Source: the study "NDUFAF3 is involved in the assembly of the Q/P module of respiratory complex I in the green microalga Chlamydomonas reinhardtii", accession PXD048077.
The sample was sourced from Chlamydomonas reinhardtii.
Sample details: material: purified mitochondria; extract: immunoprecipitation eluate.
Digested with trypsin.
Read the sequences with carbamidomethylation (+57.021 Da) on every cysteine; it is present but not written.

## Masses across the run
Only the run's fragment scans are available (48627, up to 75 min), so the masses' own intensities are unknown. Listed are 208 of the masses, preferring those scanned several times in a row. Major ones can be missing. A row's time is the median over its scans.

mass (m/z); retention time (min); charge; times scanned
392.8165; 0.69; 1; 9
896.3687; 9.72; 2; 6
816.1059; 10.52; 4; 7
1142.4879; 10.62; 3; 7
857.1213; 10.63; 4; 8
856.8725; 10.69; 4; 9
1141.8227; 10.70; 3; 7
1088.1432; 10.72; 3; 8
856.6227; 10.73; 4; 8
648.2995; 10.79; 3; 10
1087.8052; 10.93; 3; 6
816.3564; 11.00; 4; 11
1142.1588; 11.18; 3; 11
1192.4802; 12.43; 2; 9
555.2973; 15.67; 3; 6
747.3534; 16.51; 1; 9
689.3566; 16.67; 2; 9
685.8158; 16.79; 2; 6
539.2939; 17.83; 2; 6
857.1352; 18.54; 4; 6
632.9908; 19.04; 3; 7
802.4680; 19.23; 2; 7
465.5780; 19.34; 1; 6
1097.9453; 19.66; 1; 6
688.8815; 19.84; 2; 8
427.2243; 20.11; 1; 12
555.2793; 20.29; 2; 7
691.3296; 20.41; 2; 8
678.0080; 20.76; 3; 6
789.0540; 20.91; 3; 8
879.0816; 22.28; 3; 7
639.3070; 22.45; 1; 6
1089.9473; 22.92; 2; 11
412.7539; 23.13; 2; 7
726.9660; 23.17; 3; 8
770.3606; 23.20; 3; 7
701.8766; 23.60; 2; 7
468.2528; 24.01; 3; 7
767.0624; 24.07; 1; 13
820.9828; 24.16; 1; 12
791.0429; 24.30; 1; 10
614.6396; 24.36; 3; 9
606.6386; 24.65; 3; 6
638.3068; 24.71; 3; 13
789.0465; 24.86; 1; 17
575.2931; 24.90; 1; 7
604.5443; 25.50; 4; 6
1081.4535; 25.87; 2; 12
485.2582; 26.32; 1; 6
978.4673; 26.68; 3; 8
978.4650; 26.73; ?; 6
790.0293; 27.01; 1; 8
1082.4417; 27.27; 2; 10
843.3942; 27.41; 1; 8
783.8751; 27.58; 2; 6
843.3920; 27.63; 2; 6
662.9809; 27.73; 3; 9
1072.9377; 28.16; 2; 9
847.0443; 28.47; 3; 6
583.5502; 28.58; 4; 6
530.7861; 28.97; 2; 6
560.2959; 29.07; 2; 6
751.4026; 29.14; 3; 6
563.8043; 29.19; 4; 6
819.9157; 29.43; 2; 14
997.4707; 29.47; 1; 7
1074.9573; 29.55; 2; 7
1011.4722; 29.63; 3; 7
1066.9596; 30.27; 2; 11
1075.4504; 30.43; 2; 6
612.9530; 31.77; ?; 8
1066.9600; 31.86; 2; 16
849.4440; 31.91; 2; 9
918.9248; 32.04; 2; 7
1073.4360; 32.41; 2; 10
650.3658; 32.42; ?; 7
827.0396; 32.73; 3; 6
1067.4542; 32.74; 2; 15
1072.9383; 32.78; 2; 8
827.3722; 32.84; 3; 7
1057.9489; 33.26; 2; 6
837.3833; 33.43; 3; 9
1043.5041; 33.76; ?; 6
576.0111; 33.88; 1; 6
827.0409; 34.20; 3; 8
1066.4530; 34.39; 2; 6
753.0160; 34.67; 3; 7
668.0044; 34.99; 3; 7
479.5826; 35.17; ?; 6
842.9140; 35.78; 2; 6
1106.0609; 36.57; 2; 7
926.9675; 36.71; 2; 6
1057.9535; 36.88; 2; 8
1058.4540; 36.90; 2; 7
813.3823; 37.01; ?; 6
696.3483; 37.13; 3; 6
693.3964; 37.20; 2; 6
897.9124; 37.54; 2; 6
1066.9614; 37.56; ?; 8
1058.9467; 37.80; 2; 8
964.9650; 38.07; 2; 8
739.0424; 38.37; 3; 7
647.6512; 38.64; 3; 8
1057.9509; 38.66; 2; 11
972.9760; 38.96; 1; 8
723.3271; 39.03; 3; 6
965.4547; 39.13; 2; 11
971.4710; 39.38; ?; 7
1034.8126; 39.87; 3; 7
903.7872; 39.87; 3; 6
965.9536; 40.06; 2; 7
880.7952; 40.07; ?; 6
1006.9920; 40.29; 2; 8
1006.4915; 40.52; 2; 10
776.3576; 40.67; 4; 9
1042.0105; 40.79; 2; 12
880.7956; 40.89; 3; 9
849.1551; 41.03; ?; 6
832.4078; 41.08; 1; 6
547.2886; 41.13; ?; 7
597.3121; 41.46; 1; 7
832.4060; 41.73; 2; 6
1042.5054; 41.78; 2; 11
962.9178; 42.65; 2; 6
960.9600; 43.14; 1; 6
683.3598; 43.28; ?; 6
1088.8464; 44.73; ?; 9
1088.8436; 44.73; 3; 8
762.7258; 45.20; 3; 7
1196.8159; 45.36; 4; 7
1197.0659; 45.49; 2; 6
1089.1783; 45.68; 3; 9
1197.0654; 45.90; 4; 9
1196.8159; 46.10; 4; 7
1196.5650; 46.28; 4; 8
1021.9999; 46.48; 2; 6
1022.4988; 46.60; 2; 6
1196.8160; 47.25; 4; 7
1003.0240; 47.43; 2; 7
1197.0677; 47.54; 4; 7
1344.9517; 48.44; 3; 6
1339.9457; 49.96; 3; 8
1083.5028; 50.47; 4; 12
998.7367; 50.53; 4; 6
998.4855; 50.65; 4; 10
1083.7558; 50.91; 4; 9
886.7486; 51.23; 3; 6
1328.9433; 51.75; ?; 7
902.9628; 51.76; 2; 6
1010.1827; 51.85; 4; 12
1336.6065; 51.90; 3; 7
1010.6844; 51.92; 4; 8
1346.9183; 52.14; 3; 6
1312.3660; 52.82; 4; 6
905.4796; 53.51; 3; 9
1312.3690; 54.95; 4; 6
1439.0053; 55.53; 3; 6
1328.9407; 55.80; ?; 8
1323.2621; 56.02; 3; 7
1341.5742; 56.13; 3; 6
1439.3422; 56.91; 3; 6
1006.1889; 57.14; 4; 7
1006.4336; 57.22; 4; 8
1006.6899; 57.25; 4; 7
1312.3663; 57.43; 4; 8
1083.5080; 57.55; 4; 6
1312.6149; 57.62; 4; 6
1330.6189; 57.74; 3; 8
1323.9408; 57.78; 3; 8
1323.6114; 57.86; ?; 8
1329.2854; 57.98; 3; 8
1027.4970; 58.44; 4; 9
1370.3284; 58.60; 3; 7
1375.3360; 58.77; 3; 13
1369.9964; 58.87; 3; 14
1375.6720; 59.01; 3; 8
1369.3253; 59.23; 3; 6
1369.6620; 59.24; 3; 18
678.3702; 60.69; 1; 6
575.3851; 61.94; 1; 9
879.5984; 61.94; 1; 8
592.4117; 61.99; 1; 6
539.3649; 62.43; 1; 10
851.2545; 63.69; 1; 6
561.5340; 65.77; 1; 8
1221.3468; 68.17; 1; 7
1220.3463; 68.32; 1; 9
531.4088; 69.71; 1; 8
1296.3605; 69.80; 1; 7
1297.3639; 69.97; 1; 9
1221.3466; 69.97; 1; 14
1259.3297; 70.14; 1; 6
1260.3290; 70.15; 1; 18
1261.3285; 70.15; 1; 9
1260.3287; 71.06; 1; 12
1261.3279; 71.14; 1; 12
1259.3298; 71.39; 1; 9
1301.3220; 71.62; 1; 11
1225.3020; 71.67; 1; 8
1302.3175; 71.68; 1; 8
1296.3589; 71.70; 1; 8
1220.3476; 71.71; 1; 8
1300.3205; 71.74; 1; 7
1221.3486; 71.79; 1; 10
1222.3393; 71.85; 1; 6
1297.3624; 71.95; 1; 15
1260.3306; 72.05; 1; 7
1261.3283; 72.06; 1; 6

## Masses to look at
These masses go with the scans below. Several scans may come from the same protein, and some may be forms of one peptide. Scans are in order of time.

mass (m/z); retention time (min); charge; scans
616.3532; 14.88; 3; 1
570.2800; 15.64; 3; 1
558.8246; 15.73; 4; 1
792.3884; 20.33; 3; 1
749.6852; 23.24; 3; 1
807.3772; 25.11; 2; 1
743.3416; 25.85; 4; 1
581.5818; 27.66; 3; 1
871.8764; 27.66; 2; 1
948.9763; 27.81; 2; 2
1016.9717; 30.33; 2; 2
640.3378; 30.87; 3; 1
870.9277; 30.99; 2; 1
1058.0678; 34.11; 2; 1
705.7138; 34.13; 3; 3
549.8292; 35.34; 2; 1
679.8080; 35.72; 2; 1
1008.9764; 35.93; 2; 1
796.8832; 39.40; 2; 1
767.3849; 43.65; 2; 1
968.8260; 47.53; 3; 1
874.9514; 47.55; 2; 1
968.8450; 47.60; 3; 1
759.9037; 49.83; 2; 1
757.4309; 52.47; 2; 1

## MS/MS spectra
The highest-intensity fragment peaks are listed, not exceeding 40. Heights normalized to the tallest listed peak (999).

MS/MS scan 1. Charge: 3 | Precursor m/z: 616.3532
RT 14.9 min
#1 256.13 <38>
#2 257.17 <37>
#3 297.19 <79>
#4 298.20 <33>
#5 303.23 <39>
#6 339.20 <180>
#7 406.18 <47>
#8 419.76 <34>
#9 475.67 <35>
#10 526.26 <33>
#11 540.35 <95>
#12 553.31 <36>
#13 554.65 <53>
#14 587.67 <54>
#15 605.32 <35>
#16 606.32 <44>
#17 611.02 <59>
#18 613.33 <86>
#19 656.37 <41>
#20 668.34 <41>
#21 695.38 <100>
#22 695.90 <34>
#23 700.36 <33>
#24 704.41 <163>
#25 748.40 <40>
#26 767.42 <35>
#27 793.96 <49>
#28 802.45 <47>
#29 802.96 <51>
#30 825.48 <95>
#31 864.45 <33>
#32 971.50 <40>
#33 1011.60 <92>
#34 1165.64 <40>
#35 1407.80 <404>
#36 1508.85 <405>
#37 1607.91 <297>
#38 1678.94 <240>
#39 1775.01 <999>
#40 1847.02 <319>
What each peak is: [(540.35, "y5"), (825.48, "y8"), (1407.80, "y15"), (704.41, "y15^2"), (1508.85, "y16"), (1607.91, "y17"), (1678.94, "y18"), (339.20, "b4"), (695.38, "b8"), (802.45, "b18^2"), (695.90, "y15-NH3^2"), (606.32, "b7-H2O"), (748.40, "b9-H2O"), (256.13, "internal PSA"), (297.19, "internal PAK")]
Candidate sequences:
- APAVTPSAAAGKDAVPAKPK: 90%
Source protein: Ribosomal protein L27 (CHLRE_01g053600v5, A0A2K3E880)

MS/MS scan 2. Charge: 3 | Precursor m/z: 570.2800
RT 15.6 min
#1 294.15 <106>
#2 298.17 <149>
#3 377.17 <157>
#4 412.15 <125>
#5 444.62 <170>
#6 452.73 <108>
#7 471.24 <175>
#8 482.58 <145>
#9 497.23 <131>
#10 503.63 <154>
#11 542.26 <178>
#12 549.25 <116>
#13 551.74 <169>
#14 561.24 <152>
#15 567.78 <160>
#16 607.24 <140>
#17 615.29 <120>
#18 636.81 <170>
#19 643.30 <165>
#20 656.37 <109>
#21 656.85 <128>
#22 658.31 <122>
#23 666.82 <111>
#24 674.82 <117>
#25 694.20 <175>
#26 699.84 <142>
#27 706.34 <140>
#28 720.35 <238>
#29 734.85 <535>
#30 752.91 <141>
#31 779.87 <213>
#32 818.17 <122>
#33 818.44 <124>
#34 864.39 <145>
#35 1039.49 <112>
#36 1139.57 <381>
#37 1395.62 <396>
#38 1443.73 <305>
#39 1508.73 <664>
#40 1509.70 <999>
What each peak is: [(294.15, "y2"), (720.35, "y6"), (1395.62, "y12"), (1508.73, "y13"), (699.84, "b13-NH3^2")]
Candidate sequences:
- TVICGENSKPSLEM(ox)K: 90%
Source protein: Mitochondrial substrate carrier protein (CHLRE_15g641200v5, A8JHJ5)

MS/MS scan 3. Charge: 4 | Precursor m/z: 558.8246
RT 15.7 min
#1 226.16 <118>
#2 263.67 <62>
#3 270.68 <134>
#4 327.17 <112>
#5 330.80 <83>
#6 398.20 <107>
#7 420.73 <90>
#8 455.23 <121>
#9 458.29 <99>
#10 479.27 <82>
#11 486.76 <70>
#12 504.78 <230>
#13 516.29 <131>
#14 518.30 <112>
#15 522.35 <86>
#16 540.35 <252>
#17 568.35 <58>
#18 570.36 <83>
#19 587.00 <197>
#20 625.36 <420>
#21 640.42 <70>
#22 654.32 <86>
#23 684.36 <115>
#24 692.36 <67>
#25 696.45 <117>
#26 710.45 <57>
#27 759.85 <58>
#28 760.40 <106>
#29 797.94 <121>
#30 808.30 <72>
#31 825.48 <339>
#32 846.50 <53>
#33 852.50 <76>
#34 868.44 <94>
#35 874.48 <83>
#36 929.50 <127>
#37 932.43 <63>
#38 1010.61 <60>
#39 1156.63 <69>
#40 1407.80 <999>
What each peak is: [(540.35, "y5"), (270.68, "y5^2"), (710.45, "y7"), (1010.61, "y10"), (625.36, "b7"), (825.48, "b9"), (1407.80, "b16"), (327.17, "internal PSAA")]
Candidate sequences:
- SVAKAPAVTPSAAAGKDAVPAKPK: 90%
Source protein: Ribosomal protein L27 (CHLRE_01g053600v5, A0A2K3E880)

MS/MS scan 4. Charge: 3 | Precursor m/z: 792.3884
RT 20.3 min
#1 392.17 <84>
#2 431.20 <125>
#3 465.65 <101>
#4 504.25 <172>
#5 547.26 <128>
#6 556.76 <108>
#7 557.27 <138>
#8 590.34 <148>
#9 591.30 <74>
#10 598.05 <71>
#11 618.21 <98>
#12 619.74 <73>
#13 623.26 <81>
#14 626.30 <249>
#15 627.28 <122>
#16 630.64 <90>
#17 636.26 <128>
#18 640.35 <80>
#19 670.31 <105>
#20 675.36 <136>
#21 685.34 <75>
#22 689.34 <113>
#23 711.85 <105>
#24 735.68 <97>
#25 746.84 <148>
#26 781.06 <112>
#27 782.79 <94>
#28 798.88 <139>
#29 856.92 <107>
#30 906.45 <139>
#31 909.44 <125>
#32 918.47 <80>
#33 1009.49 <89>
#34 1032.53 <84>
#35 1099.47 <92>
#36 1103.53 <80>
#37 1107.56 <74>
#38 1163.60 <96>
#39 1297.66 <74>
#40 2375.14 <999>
What each peak is: [(591.30, "y5"), (906.45, "y8"), (504.25, "y9^2"), (1163.60, "y11"), (909.44, "b8"), (547.26, "b10-H2O^2"), (626.30, "b12-H2O^2")]
Candidate sequences:
- AVCVVHNETTTGVTSDIAGCRK: 60%
Source protein: Aminotransferase class V domain-containing protein (CHLRE_01g005150v5, A8JFY9), if the peptide is right

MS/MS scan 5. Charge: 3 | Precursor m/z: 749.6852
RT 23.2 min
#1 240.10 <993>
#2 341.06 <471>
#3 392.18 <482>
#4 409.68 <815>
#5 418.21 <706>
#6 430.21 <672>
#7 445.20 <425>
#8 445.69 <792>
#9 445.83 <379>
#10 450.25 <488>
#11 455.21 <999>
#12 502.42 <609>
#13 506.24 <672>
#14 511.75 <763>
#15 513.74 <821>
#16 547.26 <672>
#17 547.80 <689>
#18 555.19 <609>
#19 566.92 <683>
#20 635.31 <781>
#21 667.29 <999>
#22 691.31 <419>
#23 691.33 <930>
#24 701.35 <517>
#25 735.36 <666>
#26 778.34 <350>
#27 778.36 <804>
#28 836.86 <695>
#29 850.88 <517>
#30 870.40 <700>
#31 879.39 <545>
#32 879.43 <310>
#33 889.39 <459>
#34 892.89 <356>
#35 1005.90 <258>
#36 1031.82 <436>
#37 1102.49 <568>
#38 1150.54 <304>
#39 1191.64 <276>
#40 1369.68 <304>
What each peak is: [(691.31, "y6"), (778.36, "y7"), (879.39, "y8"), (430.21, "b4"), (455.21, "b8^2"), (735.36, "b14^2"), (445.20, "y4-H2O"), (850.88, "y16-H2O^2"), (547.26, "b10-H2O^2")]
Candidate sequences:
- AVCVVHNETTTGVTSDIAGCR: 65%
Source protein: Aminotransferase class V domain-containing protein (CHLRE_01g005150v5, A8JFY9), if the peptide is right

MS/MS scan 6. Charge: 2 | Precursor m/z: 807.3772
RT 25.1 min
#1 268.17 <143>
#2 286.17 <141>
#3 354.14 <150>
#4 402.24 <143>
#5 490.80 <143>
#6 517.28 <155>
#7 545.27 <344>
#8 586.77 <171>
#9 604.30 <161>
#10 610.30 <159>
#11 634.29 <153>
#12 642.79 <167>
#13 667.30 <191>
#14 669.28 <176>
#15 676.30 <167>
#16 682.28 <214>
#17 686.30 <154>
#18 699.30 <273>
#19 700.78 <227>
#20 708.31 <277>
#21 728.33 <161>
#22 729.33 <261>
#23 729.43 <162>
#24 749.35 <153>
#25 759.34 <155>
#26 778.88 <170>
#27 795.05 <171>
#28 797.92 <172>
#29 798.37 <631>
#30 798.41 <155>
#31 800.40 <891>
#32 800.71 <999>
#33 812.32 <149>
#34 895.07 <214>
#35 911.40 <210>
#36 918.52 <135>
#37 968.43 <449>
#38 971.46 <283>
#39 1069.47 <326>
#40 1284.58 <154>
What each peak is: [(402.24, "y3"), (517.28, "y4"), (604.30, "y5"), (911.40, "y7"), (968.43, "y8"), (1069.47, "y9"), (1284.58, "y11"), (642.79, "y11^2"), (708.31, "y12^2"), (545.27, "b5"), (699.30, "y12-H2O^2"), (686.30, "b7-NH3"), (798.37, "p-H2O^2")]
Candidate sequences:
- VVMNTTGCFSDQVR: 99%
Source protein: glycerol-3-phosphate dehydrogenase (CHLRE_13g577450v5, A0A2K3D061)

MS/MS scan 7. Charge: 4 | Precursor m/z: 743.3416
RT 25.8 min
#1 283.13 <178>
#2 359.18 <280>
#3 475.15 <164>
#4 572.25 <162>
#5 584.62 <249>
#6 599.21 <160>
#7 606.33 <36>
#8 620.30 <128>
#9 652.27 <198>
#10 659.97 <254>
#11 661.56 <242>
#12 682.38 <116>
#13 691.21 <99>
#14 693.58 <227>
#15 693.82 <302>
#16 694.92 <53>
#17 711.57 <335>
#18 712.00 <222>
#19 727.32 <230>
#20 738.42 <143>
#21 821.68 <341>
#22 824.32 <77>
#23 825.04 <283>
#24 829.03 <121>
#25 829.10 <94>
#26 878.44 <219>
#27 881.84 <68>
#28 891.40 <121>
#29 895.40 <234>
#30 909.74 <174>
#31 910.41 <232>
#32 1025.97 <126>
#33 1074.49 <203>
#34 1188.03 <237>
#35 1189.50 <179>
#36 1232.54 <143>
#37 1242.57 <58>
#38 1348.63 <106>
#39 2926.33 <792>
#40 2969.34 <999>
What each peak is: no assignments
Candidate sequences: unknown

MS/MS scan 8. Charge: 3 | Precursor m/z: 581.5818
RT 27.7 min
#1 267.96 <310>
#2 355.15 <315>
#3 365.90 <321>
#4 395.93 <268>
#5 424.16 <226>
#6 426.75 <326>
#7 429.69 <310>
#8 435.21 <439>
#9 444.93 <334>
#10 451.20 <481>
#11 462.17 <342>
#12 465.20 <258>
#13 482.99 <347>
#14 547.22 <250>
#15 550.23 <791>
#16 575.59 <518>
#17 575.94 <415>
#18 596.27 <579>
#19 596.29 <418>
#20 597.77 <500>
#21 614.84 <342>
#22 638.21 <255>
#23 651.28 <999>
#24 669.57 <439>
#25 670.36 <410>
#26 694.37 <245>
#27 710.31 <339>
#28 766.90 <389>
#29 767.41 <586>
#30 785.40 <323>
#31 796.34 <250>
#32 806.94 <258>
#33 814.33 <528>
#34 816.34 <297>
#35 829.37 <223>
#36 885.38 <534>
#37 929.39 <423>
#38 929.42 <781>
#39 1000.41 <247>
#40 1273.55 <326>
What each peak is: [(435.21, "y3"), (550.23, "y4"), (651.28, "y5"), (814.33, "y6"), (885.38, "y7"), (1000.41, "y8"), (596.27, "b6"), (429.69, "b8^2"), (929.42, "b9"), (796.34, "y6-H2O"), (575.59, "p-H2O^3")]
Candidate sequences:
- THNSGVFDAYTDEMR: 90%
Source protein: formate C-acetyltransferase (pfl, Q1RS83)

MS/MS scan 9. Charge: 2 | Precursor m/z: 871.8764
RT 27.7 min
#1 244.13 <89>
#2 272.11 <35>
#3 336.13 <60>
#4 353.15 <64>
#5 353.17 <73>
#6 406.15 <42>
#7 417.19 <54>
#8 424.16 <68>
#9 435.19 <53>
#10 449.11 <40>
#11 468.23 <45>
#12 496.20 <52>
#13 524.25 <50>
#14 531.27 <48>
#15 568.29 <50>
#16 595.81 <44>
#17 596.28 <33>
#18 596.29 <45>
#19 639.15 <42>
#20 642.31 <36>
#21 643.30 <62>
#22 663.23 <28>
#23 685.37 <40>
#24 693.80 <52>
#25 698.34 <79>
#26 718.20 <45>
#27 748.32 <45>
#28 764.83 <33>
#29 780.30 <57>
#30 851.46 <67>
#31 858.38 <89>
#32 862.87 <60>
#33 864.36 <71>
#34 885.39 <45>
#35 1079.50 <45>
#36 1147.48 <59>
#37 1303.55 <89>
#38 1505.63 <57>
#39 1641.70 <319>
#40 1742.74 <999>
What each peak is: [(885.39, "y7"), (1147.48, "y9"), (1303.55, "y11"), (1641.70, "y14"), (596.28, "b6"), (858.38, "b8"), (417.19, "y3-H2O"), (336.13, "b3-NH3"), (568.29, "a6"), (862.87, "p-H2O^2"), (1742.74, "p")]
Candidate sequences:
- THNSGVFDAYTDEMR: 90%
Source protein: formate C-acetyltransferase (pfl, Q1RS83)

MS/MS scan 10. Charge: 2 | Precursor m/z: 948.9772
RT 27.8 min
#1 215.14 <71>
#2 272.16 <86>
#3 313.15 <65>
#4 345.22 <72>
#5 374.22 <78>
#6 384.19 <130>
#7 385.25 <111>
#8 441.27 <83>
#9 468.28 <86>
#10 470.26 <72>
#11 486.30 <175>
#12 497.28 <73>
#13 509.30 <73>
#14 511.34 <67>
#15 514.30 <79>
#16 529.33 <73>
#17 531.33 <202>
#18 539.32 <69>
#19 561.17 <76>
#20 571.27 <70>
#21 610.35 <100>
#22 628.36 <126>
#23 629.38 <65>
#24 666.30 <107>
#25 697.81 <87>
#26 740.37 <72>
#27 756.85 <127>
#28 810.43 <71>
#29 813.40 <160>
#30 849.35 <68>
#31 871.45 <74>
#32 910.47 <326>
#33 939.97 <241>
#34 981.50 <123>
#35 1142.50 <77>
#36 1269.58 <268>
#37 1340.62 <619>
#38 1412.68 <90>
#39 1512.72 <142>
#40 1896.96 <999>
What each peak is: [(531.33, "y4"), (910.47, "y7"), (981.50, "y8"), (571.27, "y9^2"), (1269.58, "y10"), (1340.62, "y11"), (1512.72, "y13"), (756.85, "y13^2"), (813.40, "y14^2"), (272.16, "b3"), (385.25, "b4"), (486.30, "b5"), (628.36, "b7"), (514.30, "y4-NH3"), (468.28, "b5-H2O"), (539.32, "b6-H2O"), (610.35, "b7-H2O"), (939.97, "p-H2O^2"), (1896.96, "p"), (215.14, "internal LT")]
Candidate sequences:
- SAILTAAQCATYDEVKR: 99%
Source protein: Mitochondrial substrate carrier protein (CHLRE_15g641200v5, A8JHJ5)

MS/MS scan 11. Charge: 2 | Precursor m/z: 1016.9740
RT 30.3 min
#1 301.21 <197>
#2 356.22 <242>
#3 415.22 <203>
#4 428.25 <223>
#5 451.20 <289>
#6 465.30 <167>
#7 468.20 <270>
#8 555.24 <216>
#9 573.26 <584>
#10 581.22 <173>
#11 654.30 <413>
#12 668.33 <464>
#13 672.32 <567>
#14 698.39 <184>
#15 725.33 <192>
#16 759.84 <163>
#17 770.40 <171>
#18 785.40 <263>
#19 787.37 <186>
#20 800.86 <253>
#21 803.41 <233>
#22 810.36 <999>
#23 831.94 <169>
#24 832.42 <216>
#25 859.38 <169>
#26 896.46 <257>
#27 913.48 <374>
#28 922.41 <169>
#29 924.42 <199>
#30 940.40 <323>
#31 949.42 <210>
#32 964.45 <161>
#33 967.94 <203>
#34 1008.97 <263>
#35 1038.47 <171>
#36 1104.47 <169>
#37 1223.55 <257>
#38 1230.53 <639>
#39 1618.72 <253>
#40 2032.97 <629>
What each peak is: [(810.36, "y7"), (1230.53, "y10"), (672.32, "y11^2"), (1618.72, "y14"), (415.22, "b4"), (803.41, "b8"), (1038.47, "y9-CH4SO"), (800.86, "y14-H2O^2"), (785.40, "b8-H2O")]
Candidate sequences:
- VSLDTSSIQYESDNLM(ox)SK: 60%
Source protein: formate C-acetyltransferase (pfl, Q1RS83), if the peptide is right

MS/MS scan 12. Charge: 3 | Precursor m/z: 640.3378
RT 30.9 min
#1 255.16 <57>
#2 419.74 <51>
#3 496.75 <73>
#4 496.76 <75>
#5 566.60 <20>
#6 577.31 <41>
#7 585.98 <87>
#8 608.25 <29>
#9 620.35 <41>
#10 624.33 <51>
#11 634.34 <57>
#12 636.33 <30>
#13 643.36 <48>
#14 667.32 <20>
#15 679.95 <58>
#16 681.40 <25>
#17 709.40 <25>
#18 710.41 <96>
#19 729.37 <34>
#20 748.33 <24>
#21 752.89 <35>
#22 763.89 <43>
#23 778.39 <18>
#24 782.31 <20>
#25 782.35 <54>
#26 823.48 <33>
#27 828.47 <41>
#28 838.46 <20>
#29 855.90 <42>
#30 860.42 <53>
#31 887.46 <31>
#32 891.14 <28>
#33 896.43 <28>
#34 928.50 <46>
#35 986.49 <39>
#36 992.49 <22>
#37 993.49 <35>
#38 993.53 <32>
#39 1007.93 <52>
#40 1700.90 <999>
What each peak is: [(667.32, "y5"), (782.35, "y6"), (992.49, "y8"), (496.75, "y8^2"), (752.89, "y13^2"), (1700.90, "y15"), (838.46, "b8-H2O"), (763.89, "b14-H2O^2"), (634.34, "p-H2O^3")]
Candidate sequences:
- FAPVRSPTAPLDYEEVK: 90%
Source protein: formate C-acetyltransferase (pfl, Q1RS83)

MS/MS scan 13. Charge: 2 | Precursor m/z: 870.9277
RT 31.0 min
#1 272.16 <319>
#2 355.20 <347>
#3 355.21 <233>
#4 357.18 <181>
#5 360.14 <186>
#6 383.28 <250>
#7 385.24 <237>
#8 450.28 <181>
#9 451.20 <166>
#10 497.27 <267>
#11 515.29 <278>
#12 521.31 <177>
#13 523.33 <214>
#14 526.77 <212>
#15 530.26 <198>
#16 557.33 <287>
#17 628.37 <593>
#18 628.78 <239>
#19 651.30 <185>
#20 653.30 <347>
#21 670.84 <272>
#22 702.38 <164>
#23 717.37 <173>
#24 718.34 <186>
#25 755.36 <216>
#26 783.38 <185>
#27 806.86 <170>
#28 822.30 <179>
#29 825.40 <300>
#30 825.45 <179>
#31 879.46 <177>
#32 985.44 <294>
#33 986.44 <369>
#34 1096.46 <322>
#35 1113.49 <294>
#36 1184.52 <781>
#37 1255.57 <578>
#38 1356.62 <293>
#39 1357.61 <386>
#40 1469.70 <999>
Against scan 10, the neutral mass is about 156.10 Da lighter. The peaks in common include that scan's b3 and b7. Moved by the same mass: scan 10's y8 to 825.40 (y7 here), y10 to 1113.49 (y9 here), y11 to 1184.52 (y10 here), y13 to 1356.62 (y12 here).
What each peak is: [(653.30, "y5"), (825.40, "y7"), (985.44, "y8"), (1113.49, "y9"), (1184.52, "y10"), (1255.57, "y11"), (1356.62, "y12"), (1469.70, "y13"), (272.16, "b3"), (385.24, "b4"), (557.33, "b6"), (628.37, "b7"), (1096.46, "y9-NH3"), (783.38, "y14-NH3^2"), (1357.61, "y12 isotope")]
Candidate sequences:
- SAILTAAQCATYDEVK: 99%
Source protein: Mitochondrial substrate carrier protein (CHLRE_15g641200v5, A8JHJ5)

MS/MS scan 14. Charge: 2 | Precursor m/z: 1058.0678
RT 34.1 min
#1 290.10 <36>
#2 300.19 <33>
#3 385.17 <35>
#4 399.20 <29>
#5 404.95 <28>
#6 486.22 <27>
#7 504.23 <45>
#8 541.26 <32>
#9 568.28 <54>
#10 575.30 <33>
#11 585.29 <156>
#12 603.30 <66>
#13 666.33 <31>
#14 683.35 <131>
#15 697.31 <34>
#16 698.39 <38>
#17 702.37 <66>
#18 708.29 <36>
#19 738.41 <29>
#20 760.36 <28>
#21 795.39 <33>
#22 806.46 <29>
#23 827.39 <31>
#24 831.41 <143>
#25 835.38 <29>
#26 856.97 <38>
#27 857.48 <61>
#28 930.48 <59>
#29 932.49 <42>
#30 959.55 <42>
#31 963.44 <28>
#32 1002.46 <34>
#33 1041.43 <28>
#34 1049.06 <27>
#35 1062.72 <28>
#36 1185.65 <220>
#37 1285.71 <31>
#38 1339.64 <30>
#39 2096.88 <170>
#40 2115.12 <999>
What each peak is: [(959.55, "y9"), (1185.65, "y11"), (806.46, "y15^2"), (856.97, "y16^2"), (290.10, "b3"), (504.23, "b5"), (603.30, "b6"), (702.37, "b7"), (831.41, "b8"), (930.48, "b9"), (385.17, "b4-H2O"), (486.22, "b5-H2O"), (585.29, "b6-H2O"), (1049.06, "p-H2O^2"), (2115.12, "p"), (857.48, "y16^2 isotope")]
Candidate sequences:
- SDSLTVVEVPEGVDSNKIVK: 90%
Source protein: Aminotransferase class V domain-containing protein (CHLRE_01g005150v5, A8JFY9)

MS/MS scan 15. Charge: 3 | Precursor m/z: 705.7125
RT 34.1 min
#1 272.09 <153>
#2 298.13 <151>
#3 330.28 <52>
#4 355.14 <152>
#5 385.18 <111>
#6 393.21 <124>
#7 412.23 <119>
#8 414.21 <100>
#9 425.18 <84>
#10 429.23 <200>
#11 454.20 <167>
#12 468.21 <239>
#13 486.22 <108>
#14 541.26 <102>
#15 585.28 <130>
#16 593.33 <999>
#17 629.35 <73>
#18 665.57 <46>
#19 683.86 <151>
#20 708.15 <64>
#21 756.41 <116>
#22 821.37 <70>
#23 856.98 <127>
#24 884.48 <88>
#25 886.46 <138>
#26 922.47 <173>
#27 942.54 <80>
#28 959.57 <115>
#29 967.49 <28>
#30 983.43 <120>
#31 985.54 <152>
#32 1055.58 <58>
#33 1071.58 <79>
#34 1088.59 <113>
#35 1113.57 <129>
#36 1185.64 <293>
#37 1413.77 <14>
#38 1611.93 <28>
The same neutral mass as scan 14, at another charge and at about the same time. The peaks in common include that scan's y9, y11 and y16^2.
What each peak is: [(959.57, "y9"), (1088.59, "y10"), (1185.64, "y11"), (593.33, "y11^2"), (1413.77, "y13"), (856.98, "y16^2"), (942.54, "y9-NH3"), (1071.58, "y10-NH3"), (272.09, "b3-H2O"), (385.18, "b4-H2O"), (486.22, "b5-H2O"), (585.28, "b6-H2O")]
Candidate sequences:
- SDSLTVVEVPEGVDSNKIVK: 90%
Source protein: Aminotransferase class V domain-containing protein (CHLRE_01g005150v5, A8JFY9)

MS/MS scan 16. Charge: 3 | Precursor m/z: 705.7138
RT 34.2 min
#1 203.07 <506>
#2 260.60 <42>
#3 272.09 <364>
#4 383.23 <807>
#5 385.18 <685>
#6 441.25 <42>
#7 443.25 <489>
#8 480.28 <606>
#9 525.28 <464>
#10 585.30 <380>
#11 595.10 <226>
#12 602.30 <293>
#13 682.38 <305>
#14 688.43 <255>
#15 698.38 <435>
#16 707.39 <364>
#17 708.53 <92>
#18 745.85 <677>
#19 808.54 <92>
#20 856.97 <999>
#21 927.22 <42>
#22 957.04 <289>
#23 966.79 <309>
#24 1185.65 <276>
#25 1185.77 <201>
What each peak is: [(688.43, "y6"), (480.28, "y9^2"), (1185.65, "y11"), (707.39, "y13^2"), (856.97, "y16^2"), (957.04, "y18^2"), (203.07, "b2"), (443.25, "y8-NH3^2"), (698.38, "y13-H2O^2"), (272.09, "b3-H2O"), (585.30, "b6-H2O")]
Candidate sequences:
- SDSLTVVEVPEGVDSNKIVK: 90%
Source protein: Aminotransferase class V domain-containing protein (CHLRE_01g005150v5, A8JFY9)

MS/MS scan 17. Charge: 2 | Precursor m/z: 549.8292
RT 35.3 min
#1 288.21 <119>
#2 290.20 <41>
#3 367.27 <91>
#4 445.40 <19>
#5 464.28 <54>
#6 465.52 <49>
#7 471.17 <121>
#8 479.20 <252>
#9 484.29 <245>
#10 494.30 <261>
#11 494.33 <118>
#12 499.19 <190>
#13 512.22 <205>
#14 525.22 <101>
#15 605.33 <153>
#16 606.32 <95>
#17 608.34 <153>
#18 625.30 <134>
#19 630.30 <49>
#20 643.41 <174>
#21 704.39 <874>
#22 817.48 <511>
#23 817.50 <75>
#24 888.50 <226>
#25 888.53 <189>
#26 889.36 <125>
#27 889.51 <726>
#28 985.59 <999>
What each peak is: [(288.21, "y2"), (704.39, "y6"), (817.48, "y7"), (888.53, "y8"), (985.59, "y9"), (484.29, "y9-H2O^2")]
Candidate sequences:
- LPALESLSLR: 99%
Source protein: F-box domain-containing protein (CHLRE_16g687850v5, A0A2K3CUL2)

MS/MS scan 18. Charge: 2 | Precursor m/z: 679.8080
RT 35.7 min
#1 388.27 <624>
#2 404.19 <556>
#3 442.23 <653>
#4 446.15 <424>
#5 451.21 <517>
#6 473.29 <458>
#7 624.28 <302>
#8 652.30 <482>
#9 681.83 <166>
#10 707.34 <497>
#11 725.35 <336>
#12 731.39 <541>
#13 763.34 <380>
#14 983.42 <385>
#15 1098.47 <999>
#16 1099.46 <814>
What each peak is: [(404.19, "y3"), (707.34, "y6"), (983.42, "y8"), (1098.47, "y9"), (652.30, "b5")]
Candidate sequences:
- FIDEFTMACPK: 90%
Source protein: AAA+ ATPase domain-containing protein (CHLRE_11g476050v5, A0A2K3D8D3)

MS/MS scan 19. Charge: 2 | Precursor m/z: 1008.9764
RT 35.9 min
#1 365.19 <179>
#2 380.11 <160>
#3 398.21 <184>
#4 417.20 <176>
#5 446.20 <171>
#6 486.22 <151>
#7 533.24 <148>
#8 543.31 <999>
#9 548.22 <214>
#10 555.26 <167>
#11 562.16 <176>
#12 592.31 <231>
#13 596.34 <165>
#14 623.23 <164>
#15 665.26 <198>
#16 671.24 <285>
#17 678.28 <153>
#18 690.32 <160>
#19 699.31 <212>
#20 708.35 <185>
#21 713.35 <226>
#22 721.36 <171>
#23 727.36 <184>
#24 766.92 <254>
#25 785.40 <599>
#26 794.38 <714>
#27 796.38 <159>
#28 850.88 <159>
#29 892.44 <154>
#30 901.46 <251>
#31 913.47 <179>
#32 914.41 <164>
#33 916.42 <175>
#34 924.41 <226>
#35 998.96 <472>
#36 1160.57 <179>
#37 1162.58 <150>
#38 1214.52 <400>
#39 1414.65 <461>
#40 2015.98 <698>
What each peak is: [(365.19, "y3"), (592.31, "y5"), (794.38, "y7"), (1214.52, "y10"), (1414.65, "y12"), (690.32, "b7"), (699.31, "y12-NH3^2"), (850.88, "y15-NH3^2"), (785.40, "b8-H2O"), (913.47, "b9-H2O"), (417.20, "internal SLDT")]
Candidate sequences:
- VSLDTSSIQYESDNLMSK: 90%
Source protein: formate C-acetyltransferase (pfl, Q1RS83)

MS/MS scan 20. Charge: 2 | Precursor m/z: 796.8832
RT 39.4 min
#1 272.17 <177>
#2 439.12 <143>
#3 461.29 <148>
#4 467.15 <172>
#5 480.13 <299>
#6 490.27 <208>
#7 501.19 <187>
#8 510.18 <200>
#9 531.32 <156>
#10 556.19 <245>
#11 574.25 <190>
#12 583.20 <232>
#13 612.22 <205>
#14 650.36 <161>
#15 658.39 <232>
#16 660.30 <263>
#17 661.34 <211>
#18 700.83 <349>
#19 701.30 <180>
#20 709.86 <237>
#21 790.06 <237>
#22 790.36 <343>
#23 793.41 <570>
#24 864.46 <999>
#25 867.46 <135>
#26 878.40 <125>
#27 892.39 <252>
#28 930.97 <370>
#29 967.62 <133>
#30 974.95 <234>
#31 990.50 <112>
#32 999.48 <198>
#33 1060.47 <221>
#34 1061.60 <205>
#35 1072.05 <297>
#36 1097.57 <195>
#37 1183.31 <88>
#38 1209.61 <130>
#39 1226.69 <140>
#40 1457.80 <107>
What each peak is: [(531.32, "y5"), (793.41, "y7"), (864.46, "y8"), (501.19, "b5"), (612.22, "b6-H2O")]
Candidate sequences:
- GVNDDEVADFAALTR: 90%
Source protein: GTP 3',8-cyclase (CHLRE_13g602901v5, A0A2K3D1A8)

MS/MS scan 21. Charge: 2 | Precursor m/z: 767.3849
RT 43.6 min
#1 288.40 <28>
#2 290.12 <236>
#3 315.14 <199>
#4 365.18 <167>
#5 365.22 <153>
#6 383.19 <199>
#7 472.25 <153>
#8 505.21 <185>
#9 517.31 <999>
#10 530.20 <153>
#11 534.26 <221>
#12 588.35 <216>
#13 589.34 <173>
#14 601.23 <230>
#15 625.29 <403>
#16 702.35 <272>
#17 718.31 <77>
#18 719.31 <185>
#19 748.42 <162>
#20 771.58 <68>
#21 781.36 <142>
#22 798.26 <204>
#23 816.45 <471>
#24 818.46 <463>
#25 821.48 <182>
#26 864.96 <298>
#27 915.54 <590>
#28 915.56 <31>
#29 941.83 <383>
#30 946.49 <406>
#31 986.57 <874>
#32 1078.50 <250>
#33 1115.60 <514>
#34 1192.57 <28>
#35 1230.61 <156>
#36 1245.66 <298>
What each peak is: [(517.31, "y5"), (588.35, "y6"), (816.45, "y8"), (915.54, "y9"), (986.57, "y10"), (1115.60, "y11"), (718.31, "b7"), (530.20, "b5-H2O"), (601.23, "b6-H2O")]
Candidate sequences:
- SMAEEAVDLALATGR: 90%
Source protein: glycerol-3-phosphate dehydrogenase (CHLRE_13g577450v5, A0A2K3D061)

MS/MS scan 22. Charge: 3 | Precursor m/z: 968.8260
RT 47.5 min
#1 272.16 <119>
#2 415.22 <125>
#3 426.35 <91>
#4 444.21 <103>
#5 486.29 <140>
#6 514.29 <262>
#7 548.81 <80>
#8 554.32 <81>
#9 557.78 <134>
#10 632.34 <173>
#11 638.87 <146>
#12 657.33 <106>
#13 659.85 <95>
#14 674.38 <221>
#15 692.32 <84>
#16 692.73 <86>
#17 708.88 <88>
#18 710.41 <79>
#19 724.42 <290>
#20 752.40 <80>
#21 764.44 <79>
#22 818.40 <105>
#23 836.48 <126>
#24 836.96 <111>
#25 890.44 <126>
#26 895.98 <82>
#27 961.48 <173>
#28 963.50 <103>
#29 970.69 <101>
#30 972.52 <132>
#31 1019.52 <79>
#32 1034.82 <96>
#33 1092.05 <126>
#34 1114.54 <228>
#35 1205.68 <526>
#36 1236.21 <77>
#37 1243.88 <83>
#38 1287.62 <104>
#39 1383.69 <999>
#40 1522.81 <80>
What each peak is: [(632.34, "y6"), (818.40, "y8"), (1114.54, "y12"), (557.78, "y12^2"), (1383.69, "y15"), (514.29, "b5"), (724.42, "b7"), (1205.68, "b12"), (486.29, "a5"), (415.22, "internal VSVE")]
Candidate sequences:
- VVSVEPLPEALAAASSPATPGAAADADSALR: 60%
Source protein: Ribosomal protein L27 (CHLRE_01g053600v5, A0A2K3E880), if the peptide is right

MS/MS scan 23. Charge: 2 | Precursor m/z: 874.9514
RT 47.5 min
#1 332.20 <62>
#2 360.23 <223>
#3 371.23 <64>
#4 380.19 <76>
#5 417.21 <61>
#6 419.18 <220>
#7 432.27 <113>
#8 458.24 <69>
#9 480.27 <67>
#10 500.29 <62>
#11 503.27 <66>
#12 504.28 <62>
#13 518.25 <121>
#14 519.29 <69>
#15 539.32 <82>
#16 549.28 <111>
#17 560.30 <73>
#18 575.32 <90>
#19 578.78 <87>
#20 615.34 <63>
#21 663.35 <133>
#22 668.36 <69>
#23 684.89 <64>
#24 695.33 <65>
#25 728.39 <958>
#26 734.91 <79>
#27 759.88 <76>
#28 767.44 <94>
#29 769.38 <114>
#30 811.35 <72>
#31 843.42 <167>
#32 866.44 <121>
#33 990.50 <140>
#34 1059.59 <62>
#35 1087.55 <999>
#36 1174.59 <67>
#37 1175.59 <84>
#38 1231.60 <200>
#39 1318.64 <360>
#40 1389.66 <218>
What each peak is: [(419.18, "y3"), (518.25, "y4"), (728.39, "y6"), (843.42, "y7"), (990.50, "y8"), (1087.55, "y9"), (1174.59, "y10"), (1231.60, "y11"), (1318.64, "y12"), (1389.66, "y13"), (695.33, "y13^2"), (360.23, "b3"), (575.32, "b6"), (578.78, "y10-H2O^2"), (759.88, "y14-H2O^2"), (500.29, "b5-H2O"), (866.44, "p-NH3^2"), (332.20, "internal LFA"), (1175.59, "y10 isotope")]
Candidate sequences:
- VLFASGSPFDPIVDER: 99%
Source protein: Malic enzyme (CHLRE_14g629750v5, A0A2K3CYM9)

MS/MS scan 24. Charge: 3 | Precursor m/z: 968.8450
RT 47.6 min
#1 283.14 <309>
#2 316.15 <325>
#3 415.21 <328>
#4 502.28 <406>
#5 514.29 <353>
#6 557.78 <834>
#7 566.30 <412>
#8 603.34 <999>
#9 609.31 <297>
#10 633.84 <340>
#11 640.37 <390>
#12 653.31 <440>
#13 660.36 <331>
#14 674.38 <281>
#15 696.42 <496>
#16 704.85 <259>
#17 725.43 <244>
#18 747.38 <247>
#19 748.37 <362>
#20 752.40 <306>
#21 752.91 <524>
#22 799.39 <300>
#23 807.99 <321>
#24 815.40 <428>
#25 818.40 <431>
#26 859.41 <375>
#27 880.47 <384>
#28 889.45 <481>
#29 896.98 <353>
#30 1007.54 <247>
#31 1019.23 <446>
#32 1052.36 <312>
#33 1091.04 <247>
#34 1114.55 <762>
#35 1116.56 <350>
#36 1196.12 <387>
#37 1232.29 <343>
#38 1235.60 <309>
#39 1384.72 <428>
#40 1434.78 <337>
What each peak is: [(818.40, "y8"), (889.45, "y9"), (1114.55, "y12"), (557.78, "y12^2"), (1091.04, "y24^2"), (1196.12, "y26^2"), (514.29, "b5"), (1434.78, "b15"), (316.15, "internal SVE")]
Candidate sequences:
- VVSVEPLPEALAAASSPATPGAAADADSALR: 60%
Source protein: Ribosomal protein L27 (CHLRE_01g053600v5, A0A2K3E880), if the peptide is right

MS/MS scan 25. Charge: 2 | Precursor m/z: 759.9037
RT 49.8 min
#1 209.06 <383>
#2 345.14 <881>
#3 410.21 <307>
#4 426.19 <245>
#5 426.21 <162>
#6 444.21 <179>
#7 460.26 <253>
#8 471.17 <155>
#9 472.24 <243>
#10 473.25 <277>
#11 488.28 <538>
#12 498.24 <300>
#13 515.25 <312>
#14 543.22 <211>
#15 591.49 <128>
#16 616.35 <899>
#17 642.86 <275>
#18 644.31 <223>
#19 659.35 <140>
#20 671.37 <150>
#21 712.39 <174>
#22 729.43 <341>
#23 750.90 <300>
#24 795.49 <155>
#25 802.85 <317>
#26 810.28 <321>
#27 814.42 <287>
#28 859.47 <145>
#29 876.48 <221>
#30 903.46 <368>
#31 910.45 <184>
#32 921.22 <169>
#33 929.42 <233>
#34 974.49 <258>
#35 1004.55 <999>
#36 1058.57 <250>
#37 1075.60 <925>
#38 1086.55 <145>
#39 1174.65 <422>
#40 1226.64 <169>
What each peak is: [(488.28, "y4"), (616.35, "y5"), (729.43, "y6"), (876.48, "y7"), (1004.55, "y8"), (1075.60, "y9"), (1174.65, "y10"), (345.14, "b3"), (444.21, "b4"), (515.25, "b5"), (903.46, "b8"), (712.39, "y6-NH3"), (859.47, "y7-NH3"), (1058.57, "y9-NH3"), (642.86, "y11-H2O^2"), (426.19, "b4-H2O"), (750.90, "p-H2O^2")]
Candidate sequences:
- TDQVAQFLQAIER: 99%
Source protein: AIG1-type G domain-containing protein (CHLRE_17g734300v5, A0A2K3CR90)

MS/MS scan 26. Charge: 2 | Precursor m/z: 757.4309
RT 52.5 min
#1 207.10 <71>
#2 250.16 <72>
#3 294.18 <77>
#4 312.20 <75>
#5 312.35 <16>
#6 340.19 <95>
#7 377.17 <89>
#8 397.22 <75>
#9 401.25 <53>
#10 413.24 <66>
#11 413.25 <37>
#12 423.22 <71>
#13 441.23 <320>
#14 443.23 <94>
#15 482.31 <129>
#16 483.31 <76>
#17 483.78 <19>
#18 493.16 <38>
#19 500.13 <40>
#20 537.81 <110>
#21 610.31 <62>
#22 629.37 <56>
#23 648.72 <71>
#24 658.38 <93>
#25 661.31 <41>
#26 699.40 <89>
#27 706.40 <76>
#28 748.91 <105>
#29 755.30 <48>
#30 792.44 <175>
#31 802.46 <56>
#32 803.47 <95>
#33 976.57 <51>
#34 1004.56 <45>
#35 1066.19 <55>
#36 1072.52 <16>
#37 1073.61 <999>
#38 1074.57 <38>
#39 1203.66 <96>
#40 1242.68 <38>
What each peak is: [(482.31, "y4"), (629.37, "y5"), (792.44, "y6"), (976.57, "y8"), (1073.61, "y9"), (658.38, "y11^2"), (312.20, "b3"), (441.23, "b4"), (1242.68, "b11"), (294.18, "b3-H2O"), (423.22, "b4-H2O"), (748.91, "p-NH3^2"), (340.19, "internal PLE")]
Candidate sequences:
- TPLEPALYFPLPR: 99%
Source protein: Ribosomal protein L27 (CHLRE_01g053600v5, A0A2K3E880)

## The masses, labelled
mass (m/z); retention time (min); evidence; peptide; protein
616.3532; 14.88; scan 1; APAVTPSAAAGKDAVPAKPK; Ribosomal protein L27 (A0A2K3E880)
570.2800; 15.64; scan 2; TVICGENSKPSLEM(ox)K; Mitochondrial substrate carrier protein (A8JHJ5)
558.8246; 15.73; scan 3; SVAKAPAVTPSAAAGKDAVPAKPK; Ribosomal protein L27 (A0A2K3E880)
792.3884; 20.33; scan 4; AVCVVHNETTTGVTSDIAGCRK (uncertain); Aminotransferase class V domain-containing protein (A8JFY9), if the peptide is right
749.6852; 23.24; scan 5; AVCVVHNETTTGVTSDIAGCR (uncertain); Aminotransferase class V domain-containing protein (A8JFY9), if the peptide is right
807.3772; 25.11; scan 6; VVMNTTGCFSDQVR; glycerol-3-phosphate dehydrogenase (A0A2K3D061)
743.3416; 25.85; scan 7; unknown; -
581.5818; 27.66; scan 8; THNSGVFDAYTDEMR; pfl
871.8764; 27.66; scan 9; THNSGVFDAYTDEMR; pfl
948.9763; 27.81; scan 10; SAILTAAQCATYDEVKR; Mitochondrial substrate carrier protein (A8JHJ5)
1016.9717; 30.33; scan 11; VSLDTSSIQYESDNLM(ox)SK (uncertain); pfl, if the peptide is right
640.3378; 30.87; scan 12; FAPVRSPTAPLDYEEVK; pfl
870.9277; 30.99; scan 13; SAILTAAQCATYDEVK; Mitochondrial substrate carrier protein (A8JHJ5)
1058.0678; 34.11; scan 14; SDSLTVVEVPEGVDSNKIVK; Aminotransferase class V domain-containing protein (A8JFY9)
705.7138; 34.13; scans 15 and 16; SDSLTVVEVPEGVDSNKIVK; Aminotransferase class V domain-containing protein (A8JFY9)
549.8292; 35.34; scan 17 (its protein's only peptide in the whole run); LPALESLSLR; F-box domain-containing protein (A0A2K3CUL2) (rests on one peptide)
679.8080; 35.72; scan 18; FIDEFTMACPK; AAA+ ATPase domain-containing protein (A0A2K3D8D3)
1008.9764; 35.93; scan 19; VSLDTSSIQYESDNLMSK; pfl
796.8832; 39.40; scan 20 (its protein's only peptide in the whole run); GVNDDEVADFAALTR; GTP 3',8-cyclase (A0A2K3D1A8) (rests on one peptide)
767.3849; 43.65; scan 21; SMAEEAVDLALATGR; glycerol-3-phosphate dehydrogenase (A0A2K3D061)
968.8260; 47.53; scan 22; VVSVEPLPEALAAASSPATPGAAADADSALR (uncertain); Ribosomal protein L27 (A0A2K3E880), if the peptide is right
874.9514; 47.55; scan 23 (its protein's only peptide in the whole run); VLFASGSPFDPIVDER; Malic enzyme (A0A2K3CYM9) (rests on one peptide)
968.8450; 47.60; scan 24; VVSVEPLPEALAAASSPATPGAAADADSALR (uncertain); Ribosomal protein L27 (A0A2K3E880), if the peptide is right
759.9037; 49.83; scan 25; TDQVAQFLQAIER; AIG1-type G domain-containing protein (A0A2K3CR90)
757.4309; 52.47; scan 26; TPLEPALYFPLPR; Ribosomal protein L27 (A0A2K3E880)

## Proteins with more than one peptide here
- Scans 1, 3 and 26: 3 peptides of Ribosomal protein L27 (CHLRE_01g053600v5, A0A2K3E880). These scans cover residues 113-125 and 137-160 of its 167 residues. Scans 22 and 24 may belong here too.
- Scans 2, 10 and 13: 3 peptides of Mitochondrial substrate carrier protein (CHLRE_15g641200v5, A8JHJ5). These scans cover residues 120-134 and 199-215 of its 315 residues.
- Scans 6 and 21: 2 peptides of glycerol-3-phosphate dehydrogenase (CHLRE_13g577450v5, A0A2K3D061). These scans cover residues 330-343 and 486-500 of its 708 residues.
- Scans 8, 9, 12 and 19: 3 peptides of formate C-acetyltransferase (pfl, Q1RS83). These scans cover residues 243-257, 486-503 and 557-573 of its 852 residues. Scan 11 may belong here too.